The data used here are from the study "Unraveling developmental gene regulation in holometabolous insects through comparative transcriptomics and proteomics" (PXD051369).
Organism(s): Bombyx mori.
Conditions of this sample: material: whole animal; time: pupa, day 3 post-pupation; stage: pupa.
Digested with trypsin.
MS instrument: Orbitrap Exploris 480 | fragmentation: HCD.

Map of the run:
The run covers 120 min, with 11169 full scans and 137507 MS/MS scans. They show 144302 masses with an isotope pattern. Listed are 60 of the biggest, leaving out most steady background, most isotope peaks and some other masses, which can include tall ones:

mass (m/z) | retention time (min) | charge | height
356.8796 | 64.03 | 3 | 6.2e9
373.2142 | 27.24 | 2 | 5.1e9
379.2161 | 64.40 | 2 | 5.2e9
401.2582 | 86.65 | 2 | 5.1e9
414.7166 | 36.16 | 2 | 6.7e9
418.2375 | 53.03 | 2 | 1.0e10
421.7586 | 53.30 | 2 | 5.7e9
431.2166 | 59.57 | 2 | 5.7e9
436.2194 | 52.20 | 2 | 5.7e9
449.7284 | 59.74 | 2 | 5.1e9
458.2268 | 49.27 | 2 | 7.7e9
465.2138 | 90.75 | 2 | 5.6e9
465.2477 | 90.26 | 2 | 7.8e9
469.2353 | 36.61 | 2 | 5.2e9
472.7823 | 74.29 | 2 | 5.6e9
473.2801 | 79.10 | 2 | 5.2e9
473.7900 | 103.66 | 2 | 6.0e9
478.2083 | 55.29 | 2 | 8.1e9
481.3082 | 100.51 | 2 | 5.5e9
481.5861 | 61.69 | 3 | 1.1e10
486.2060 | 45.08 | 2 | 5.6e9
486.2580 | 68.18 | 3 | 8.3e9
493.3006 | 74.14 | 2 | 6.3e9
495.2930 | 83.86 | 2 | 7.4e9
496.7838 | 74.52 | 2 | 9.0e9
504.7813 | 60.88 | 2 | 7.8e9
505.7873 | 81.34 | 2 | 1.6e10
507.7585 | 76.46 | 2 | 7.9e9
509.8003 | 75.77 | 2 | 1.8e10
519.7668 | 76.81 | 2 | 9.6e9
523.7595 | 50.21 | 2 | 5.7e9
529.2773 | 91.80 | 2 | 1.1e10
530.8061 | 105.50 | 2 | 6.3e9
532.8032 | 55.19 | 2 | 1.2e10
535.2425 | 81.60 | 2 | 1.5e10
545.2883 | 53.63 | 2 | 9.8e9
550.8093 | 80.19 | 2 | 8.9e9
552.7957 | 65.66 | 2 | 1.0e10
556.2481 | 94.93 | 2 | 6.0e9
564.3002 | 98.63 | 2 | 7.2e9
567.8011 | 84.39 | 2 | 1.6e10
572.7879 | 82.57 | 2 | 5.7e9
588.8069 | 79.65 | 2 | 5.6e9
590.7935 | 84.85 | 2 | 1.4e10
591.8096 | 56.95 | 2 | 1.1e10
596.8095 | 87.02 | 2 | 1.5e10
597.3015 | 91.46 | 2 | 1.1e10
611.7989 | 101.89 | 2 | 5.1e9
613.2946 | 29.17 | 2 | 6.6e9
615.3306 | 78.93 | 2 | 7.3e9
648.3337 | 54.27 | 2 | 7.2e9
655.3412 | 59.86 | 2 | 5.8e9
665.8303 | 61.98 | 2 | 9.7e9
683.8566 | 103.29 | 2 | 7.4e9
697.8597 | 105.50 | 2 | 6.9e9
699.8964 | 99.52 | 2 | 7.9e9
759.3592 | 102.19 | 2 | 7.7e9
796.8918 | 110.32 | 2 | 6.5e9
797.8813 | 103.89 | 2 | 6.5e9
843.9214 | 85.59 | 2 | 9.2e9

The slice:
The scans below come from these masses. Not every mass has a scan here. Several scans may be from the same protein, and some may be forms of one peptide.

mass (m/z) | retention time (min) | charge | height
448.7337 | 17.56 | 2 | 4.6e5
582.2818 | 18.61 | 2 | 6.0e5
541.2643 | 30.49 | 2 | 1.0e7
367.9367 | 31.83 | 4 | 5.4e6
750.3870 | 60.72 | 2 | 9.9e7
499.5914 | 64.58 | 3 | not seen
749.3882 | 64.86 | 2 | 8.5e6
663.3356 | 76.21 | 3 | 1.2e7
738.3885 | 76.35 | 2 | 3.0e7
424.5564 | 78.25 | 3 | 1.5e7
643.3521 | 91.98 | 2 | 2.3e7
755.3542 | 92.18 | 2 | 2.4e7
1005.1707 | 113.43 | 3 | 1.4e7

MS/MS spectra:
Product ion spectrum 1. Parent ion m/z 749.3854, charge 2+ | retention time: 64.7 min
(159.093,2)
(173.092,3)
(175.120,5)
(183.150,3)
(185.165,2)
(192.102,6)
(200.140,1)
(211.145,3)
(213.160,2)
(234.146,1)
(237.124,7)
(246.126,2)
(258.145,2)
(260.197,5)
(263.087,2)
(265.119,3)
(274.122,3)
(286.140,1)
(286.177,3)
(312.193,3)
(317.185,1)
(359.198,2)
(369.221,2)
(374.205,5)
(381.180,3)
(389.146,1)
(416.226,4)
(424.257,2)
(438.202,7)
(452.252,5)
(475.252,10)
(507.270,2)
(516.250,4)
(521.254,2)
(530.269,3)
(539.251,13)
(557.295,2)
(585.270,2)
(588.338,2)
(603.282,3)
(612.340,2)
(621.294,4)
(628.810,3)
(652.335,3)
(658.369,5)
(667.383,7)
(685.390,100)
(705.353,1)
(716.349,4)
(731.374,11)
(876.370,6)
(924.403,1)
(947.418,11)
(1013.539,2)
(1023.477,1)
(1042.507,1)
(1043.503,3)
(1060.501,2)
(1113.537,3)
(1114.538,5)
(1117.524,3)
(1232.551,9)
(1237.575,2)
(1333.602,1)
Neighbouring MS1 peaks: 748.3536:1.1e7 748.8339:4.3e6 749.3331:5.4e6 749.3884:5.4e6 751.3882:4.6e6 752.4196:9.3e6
Fragment annotation: y(2) at 260.197, y(9) at 1013.539, y(9)^2 at 507.270, y(11)^2 at 612.340, b(6) at 621.294, b(9) at 924.403, b(10) at 1023.477, b(12) at 1237.575, y(6)-NH3 at 685.390, b(6)-H2O at 603.282
Candidates:
1. DASPLHSSEVVDLK via the M+1 peak [0.35]
2. anything else [0.65]

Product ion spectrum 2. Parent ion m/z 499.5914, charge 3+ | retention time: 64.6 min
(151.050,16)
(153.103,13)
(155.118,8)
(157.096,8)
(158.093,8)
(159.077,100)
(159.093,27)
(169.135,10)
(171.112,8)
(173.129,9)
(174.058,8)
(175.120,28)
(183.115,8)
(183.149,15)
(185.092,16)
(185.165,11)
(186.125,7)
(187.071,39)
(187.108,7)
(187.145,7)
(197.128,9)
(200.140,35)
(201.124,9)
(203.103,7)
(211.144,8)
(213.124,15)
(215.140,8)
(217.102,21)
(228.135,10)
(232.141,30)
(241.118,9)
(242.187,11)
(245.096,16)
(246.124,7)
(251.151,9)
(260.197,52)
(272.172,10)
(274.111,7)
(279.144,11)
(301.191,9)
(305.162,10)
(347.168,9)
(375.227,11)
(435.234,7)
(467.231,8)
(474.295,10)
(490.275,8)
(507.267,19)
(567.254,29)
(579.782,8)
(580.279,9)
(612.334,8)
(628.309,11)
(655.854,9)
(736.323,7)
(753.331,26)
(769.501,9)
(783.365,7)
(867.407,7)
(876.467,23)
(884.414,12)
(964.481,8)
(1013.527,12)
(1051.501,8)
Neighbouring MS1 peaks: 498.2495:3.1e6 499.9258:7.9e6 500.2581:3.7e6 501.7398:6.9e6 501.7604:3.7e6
Fragment annotation: y(2) at 260.197, y(3) at 375.227, y(4) at 474.295, y(8) at 876.467, y(9) at 1013.527, y(9)^2 at 507.267, y(11)^2 at 612.334, y(12)^2 at 655.854, b(2) at 187.071, y(2)-H2O at 242.187, a(2) at 159.077, internal-SPLH at 435.234
Candidates:
1. DASPLHSSEVVDLK [0.99]

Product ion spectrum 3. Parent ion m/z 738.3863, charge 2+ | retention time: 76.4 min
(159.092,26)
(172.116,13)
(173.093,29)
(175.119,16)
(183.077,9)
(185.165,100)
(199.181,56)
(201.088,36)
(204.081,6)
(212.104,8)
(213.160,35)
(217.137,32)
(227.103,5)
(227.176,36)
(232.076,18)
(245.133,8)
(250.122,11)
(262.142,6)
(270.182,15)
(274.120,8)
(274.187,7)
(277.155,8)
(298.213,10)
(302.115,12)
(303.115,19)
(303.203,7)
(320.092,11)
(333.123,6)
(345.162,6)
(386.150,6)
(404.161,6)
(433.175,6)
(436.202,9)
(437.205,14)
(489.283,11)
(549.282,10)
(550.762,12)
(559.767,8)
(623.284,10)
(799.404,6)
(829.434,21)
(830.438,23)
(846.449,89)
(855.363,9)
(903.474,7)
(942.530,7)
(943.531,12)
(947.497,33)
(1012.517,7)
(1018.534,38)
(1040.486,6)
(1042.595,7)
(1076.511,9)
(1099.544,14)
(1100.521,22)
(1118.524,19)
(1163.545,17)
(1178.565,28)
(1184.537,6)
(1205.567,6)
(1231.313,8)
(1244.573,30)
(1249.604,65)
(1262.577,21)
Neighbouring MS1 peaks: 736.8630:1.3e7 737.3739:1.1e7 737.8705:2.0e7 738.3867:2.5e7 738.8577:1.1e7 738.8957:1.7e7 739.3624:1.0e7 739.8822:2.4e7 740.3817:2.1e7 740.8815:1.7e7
Fragment annotation: y(1) at 175.119, y(4) at 549.282, y(7) at 846.449, y(8) at 947.497, y(9) at 1018.534, y(10) at 1178.565, y(11) at 1249.604, b(2) at 227.176, b(3) at 298.213, a(2) at 199.181, internal-AC(+57.02)A at 303.115, internal-C(+57.02)AT at 333.123, internal-IAC(+57.02) at 345.162, internal-AC(+57.02)AT at 404.161, W immonium at 159.092
Candidates:
1. IIAC(+57.02)ATPTVTWSR [0.99]

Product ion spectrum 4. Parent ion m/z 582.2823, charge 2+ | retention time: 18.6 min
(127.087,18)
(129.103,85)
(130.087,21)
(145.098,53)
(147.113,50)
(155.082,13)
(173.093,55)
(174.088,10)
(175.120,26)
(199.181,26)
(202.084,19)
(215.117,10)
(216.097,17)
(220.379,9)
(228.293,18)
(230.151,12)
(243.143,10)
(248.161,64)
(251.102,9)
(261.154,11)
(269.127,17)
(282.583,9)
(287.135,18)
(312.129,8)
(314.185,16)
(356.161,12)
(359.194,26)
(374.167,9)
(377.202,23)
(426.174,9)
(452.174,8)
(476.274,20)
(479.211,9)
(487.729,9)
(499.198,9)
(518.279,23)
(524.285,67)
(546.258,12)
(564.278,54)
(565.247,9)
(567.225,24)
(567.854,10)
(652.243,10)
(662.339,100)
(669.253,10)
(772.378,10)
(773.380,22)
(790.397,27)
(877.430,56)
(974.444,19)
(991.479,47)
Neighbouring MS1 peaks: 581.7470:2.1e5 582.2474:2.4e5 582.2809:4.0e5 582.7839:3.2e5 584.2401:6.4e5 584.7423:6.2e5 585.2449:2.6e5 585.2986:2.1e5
Fragment annotation: y(1) at 147.113, y(2) at 248.161, y(3) at 377.202, y(4) at 476.274, y(6) at 662.339, y(7) at 790.397, y(8) at 877.430, y(9) at 991.479, b(2) at 173.093, b(3) at 287.135, b(4) at 374.167, y(1)-H2O at 129.103, y(1)-NH3 at 130.087, y(2)-H2O at 230.151, y(3)-H2O at 359.194, y(9)-NH3 at 974.444, y(9)-NH3^2 at 487.729, b(2)-H2O at 155.082, b(3)-H2O at 269.127, b(4)-H2O at 356.161, a(2) at 145.098, internal-NS-CO at 174.088, internal-NS at 202.084, internal-TN at 216.097
Candidates:
1. ATNSQGEVETK [0.99]

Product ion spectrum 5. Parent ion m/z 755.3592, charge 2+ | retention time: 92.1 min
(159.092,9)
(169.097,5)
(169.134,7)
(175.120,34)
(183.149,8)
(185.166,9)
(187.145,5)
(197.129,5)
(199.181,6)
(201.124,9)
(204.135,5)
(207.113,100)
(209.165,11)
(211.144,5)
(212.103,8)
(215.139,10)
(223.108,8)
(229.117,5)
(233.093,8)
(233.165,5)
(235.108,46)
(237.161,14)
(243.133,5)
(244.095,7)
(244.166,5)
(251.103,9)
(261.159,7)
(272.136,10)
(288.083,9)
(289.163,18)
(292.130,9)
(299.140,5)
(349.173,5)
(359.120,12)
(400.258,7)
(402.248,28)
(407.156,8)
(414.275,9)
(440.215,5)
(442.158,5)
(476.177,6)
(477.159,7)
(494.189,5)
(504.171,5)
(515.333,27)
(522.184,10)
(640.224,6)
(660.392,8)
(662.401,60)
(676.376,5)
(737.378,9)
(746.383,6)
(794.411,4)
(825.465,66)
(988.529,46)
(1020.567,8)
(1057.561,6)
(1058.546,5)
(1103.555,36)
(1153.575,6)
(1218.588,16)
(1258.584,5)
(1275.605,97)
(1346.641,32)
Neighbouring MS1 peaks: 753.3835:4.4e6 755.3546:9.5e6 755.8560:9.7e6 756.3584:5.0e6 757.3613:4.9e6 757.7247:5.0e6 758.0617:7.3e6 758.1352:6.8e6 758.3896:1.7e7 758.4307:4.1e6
Fragment annotation: y(1) at 175.120, y(2) at 289.163, y(3) at 402.248, y(4) at 515.333, y(5) at 662.401, y(6) at 825.465, y(7) at 988.529, y(8) at 1103.555, y(9) at 1218.588, y(10) at 1275.605, y(11) at 1346.641, b(2) at 235.108, b(3) at 292.130, b(4) at 407.156, b(5) at 522.184, y(2)-NH3 at 272.136, y(10)-NH3 at 1258.584, b(5)-H2O at 504.171, a(2) at 207.113, a(5) at 494.189, internal-FI-CO at 233.165, internal-AGD at 244.095, internal-FI at 261.159, internal-GDD at 288.083, internal-AGDD at 359.120
Candidates:
1. YAGDDYYFIINR [0.90]

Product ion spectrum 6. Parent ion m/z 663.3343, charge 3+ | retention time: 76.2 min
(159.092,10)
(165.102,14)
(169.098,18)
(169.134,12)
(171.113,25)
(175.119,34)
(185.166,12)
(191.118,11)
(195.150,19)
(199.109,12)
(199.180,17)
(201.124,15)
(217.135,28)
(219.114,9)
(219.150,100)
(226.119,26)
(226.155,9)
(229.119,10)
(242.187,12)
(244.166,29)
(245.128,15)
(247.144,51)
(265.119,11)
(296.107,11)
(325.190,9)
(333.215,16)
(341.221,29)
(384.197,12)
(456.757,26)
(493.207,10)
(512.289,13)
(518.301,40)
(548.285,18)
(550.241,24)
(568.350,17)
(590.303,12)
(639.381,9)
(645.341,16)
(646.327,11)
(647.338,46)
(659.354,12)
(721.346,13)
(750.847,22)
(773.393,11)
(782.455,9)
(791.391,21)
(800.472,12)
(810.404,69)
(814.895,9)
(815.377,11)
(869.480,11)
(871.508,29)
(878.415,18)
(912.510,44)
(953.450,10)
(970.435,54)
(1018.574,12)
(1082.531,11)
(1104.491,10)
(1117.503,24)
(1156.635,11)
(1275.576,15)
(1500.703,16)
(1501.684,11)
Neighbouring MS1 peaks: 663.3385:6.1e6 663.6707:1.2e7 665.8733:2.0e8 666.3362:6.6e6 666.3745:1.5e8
Fragment annotation: y(3) at 333.215, y(5) at 518.301, y(6) at 647.338, y(7) at 810.404, y(8) at 970.435, y(9) at 1117.503, y(11) at 1275.576, y(13)^2 at 750.847, y(14)^2 at 814.895, b(2) at 247.144, b(7) at 800.472, b(8) at 871.508, b(9) at 1018.574, b(5)-NH3 at 568.350, b(7)-H2O at 782.455, a(2) at 219.150, internal-AF-CO at 191.118, internal-AF at 219.114, internal-PQ at 226.119, internal-KP at 226.155, internal-IK at 242.187
Candidates:
1. FVIKPQSAFC(+57.02)YEGQSVK [0.99]

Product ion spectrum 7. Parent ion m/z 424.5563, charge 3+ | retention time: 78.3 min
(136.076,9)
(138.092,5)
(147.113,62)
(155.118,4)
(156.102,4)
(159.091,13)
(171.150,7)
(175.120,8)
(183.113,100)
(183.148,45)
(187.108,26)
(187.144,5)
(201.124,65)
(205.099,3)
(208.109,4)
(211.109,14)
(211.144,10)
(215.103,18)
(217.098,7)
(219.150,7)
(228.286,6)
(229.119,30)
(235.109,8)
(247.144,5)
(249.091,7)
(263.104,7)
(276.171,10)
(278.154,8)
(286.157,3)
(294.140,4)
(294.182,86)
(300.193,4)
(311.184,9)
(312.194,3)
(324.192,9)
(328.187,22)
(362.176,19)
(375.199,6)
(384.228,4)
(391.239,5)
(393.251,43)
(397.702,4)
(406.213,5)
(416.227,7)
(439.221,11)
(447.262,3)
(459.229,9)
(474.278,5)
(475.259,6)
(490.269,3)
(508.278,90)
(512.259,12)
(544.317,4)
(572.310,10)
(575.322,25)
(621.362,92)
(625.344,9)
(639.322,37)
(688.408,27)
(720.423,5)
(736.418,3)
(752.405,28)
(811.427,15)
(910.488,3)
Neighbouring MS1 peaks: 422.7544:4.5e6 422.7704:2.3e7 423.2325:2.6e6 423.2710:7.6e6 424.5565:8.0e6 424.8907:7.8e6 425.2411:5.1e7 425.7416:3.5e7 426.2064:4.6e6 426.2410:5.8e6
Fragment annotation: y(1) at 147.113, y(3) at 375.199, y(4) at 512.259, y(5) at 625.344, y(6) at 811.427, y(6)^2 at 406.213, y(7) at 910.488, b(2) at 263.104, b(3) at 362.176, y(6)-NH3^2 at 397.702, a(2) at 235.109, W immonium at 159.091
Candidates:
1. FDVVWLHNNK [0.90]

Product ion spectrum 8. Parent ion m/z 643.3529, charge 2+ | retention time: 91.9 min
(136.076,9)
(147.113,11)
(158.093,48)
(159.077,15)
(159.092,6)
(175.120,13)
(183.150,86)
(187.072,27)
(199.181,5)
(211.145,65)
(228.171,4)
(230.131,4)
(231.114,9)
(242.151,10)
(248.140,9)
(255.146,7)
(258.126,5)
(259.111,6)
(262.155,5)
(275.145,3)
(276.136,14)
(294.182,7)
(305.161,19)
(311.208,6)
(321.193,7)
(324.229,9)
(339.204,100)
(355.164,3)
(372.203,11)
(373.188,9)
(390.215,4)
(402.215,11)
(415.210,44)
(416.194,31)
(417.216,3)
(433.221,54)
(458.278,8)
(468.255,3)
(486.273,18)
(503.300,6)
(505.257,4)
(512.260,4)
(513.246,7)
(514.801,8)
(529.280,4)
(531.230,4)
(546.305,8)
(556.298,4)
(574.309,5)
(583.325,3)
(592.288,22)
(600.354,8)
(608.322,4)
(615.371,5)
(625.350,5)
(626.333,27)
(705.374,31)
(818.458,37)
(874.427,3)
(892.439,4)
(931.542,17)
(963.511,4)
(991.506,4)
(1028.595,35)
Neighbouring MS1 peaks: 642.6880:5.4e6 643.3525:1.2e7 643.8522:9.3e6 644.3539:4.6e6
Fragment annotation: y(1) at 175.120, y(4) at 505.257, y(5) at 592.288, y(6) at 705.374, y(7) at 818.458, y(8) at 931.542, y(9) at 1028.595, y(9)^2 at 514.801, b(2) at 187.072, b(4) at 355.164, y(1)-NH3 at 158.093, a(2) at 159.077, internal-PLL at 324.229
Candidates:
1. DAAPLLLSC(+57.02)AVR [0.99]

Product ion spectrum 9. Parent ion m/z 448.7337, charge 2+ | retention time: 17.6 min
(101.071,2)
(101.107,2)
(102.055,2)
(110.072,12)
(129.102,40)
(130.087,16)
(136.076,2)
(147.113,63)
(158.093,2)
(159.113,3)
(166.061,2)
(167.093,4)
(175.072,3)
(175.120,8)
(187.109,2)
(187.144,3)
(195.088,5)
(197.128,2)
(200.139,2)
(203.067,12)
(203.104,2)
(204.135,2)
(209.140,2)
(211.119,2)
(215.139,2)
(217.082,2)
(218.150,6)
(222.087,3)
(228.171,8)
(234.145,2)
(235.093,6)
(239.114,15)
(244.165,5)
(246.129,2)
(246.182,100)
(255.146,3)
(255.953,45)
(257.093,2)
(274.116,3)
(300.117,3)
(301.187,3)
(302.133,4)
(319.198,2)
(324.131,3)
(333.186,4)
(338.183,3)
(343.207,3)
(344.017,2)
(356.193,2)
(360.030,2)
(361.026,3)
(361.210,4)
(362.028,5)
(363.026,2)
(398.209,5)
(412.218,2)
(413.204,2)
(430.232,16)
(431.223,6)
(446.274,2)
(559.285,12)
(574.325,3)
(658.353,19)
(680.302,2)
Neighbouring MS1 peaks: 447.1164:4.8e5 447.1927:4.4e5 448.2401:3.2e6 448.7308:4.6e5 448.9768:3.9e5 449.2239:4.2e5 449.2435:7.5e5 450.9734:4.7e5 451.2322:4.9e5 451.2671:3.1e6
Fragment annotation: y(1) at 175.120, y(3) at 343.207, y(5) at 559.285, y(6) at 658.353, y(7)^2 at 398.209, b(2) at 239.114, b(3) at 338.183, y(1)-NH3 at 158.093, y(2)-NH3 at 255.146, a(2) at 211.119, E immonium at 102.055, H immonium at 110.072
Candidates:
1. THVSEAPR [0.99]

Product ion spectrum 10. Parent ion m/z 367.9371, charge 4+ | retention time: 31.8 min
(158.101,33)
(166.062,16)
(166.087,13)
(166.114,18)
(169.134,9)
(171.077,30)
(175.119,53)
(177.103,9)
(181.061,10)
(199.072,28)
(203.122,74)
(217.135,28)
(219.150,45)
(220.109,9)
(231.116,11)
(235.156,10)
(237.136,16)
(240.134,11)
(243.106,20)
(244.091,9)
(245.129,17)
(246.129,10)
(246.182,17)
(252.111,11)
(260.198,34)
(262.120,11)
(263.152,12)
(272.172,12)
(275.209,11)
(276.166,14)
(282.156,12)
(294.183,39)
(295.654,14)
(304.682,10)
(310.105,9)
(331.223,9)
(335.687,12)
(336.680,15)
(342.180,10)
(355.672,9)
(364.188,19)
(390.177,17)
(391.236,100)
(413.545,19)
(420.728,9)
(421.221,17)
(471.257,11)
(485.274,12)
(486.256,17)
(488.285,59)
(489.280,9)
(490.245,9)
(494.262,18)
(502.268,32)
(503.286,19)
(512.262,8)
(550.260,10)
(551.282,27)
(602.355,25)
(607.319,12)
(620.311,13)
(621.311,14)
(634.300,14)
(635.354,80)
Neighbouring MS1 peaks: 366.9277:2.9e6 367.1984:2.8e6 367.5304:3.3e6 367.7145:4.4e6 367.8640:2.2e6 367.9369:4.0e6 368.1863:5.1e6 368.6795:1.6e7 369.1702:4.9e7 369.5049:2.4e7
Fragment annotation: y(1) at 175.119, y(2) at 331.223, y(2)^2 at 166.114, y(5)^2 at 295.654, y(6)^2 at 364.188, y(7)^2 at 420.728, y(8)^2 at 494.262, y(9)^2 at 551.282, y(10)^3 at 413.545, b(2) at 231.116, y(6)-NH3^2 at 355.672, a(2) at 203.122, precursor^3 at 490.245, internal-HNFL at 512.262
Candidates:
1. MVHNFLHSGDRR [0.99]

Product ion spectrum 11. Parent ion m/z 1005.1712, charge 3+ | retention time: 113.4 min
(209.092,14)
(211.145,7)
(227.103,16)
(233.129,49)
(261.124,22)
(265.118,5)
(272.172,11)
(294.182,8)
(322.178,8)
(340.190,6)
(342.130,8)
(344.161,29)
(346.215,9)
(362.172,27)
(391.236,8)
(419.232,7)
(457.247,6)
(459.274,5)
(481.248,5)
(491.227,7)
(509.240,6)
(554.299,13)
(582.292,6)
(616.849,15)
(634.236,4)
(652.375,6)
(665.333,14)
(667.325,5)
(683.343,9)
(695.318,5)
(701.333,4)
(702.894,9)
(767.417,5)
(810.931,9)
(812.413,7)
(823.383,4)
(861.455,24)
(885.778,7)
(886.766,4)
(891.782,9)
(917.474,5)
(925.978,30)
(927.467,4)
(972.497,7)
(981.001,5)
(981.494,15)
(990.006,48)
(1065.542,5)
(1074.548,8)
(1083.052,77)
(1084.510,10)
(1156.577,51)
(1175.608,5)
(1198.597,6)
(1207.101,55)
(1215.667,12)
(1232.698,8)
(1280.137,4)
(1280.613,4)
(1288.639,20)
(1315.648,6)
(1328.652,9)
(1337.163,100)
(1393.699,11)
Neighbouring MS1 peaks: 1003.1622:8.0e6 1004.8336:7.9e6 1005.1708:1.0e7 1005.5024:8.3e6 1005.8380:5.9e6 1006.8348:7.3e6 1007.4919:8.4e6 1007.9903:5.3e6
Fragment annotation: y(2) at 272.172, y(7)^2 at 459.274, y(10) at 1232.698, y(10)^2 at 616.849, y(11)^2 at 652.375, y(12)^2 at 702.894, y(13)^2 at 767.417, y(14)^2 at 810.931, y(15)^2 at 861.455, y(16)^2 at 925.978, y(17)^2 at 990.006, y(18)^2 at 1083.052, y(19)^2 at 1156.577, y(20)^2 at 1207.101, y(21)^2 at 1288.639, y(22)^2 at 1337.163, y(22)^3 at 891.782, y(23)^2 at 1393.699, b(2) at 227.103, b(3) at 340.190, y(10)-NH3 at 1215.667, y(16)-NH3^2 at 917.474, y(17)-H2O^2 at 981.001, y(17)-NH3^2 at 981.494, y(18)-NH3^2 at 1074.548, y(20)-NH3^2 at 1198.597, y(21)-NH3^2 at 1280.137, y(22)-NH3^2 at 1328.652, b(2)-H2O at 209.092, b(3)-H2O at 322.178, b(4)-H2O at 419.232, b(5)-H2O at 582.292, b(6)-H2O at 683.343, internal-PL at 211.145, internal-PY-CO at 233.129, internal-PY at 261.124, internal-YT at 265.118, internal-PYT-H2O at 344.161, internal-PYT at 362.172, internal-PYTF at 509.240, internal-PYTFW at 695.318, internal-PYTFWQ at 823.383
Candidates:
1. EPLPYTFWQETSETAPAFTFQLRPR via the M+1 peak [0.99]

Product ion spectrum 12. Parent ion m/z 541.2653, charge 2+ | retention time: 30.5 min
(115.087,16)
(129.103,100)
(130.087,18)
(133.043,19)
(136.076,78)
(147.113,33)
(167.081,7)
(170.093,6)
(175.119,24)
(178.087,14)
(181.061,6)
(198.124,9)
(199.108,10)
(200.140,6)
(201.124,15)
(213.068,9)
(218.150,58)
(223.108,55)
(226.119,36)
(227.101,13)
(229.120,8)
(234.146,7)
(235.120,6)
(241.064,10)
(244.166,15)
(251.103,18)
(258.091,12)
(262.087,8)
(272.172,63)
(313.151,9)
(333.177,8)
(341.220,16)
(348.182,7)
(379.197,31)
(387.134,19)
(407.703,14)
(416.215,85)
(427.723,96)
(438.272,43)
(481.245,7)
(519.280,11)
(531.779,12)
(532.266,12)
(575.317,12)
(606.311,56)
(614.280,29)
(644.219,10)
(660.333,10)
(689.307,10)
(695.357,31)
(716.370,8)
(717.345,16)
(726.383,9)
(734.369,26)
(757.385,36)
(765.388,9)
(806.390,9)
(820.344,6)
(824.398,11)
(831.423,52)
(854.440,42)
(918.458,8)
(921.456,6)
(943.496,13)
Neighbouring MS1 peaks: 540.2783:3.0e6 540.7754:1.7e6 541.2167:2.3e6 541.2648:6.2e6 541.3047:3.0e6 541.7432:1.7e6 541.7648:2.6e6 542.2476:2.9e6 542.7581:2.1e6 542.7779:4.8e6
Fragment annotation: y(1) at 147.113, y(2) at 218.150, y(3) at 333.177, y(5) at 519.280, y(6) at 606.311, y(7) at 734.369, y(8) at 831.423, y(8)^2 at 416.215, y(9) at 918.458, b(2) at 251.103, y(1)-H2O at 129.103, y(1)-NH3 at 130.087, y(2)-H2O at 200.140, y(2)-NH3 at 201.124, y(7)-NH3 at 717.345, y(8)-NH3^2 at 407.703, a(2) at 223.108, internal-SPQ at 313.151, internal-PQSSVD at 614.280, Y immonium at 136.076
Candidates:
1. YSPQSSVDAK [0.90]

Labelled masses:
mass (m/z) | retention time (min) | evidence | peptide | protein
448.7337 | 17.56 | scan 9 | THVSEAPR | Hemolin (A0A8R2M820)
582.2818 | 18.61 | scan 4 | ATNSQGEVETK | Hemolin (A0A8R2M820)
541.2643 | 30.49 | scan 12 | YSPQSSVDAK | Hemolin (A0A8R2M820)
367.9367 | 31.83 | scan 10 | MVHNFLHSGDRR | Hemolin (A0A8R2M820)
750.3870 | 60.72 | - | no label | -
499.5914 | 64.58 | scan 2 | DASPLHSSEVVDLK | Hemolin (A0A8R2M820)
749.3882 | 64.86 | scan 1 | DASPLHSSEVVDLK via the M+1 peak (only a guess) | Hemolin (A0A8R2M820), if the peptide is right
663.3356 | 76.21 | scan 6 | FVIKPQSAFC(+57.02)YEGQSVK | Hemolin (A0A8R2M820)
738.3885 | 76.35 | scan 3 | IIAC(+57.02)ATPTVTWSR | Hemolin (A0A8R2M820)
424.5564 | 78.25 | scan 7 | FDVVWLHNNK | Hemolin (A0A8R2M820)
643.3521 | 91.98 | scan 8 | DAAPLLLSC(+57.02)AVR | Hemolin (A0A8R2M820)
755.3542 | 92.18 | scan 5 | YAGDDYYFIINR | Hemolin (A0A8R2M820)
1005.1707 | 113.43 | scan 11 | EPLPYTFWQETSETAPAFTFQLRPR via the M+1 peak | Hemolin (A0A8R2M820)

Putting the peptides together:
- Scans 2, 3, 4, 5, 6, 7, 8, 9, 10, 11 and 12: 11 peptides of Hemolin (A0A8R2M820). These scans cover residues 9269-9285, 9290-9302, 9317-9328, 9365-9372, 9375-9399, 9490-9501, 9534-9543, 9591-9602, 9614-9627, 9652-9662 and 9715-9724 of its 9878 residues. Scan 1 may belong here too.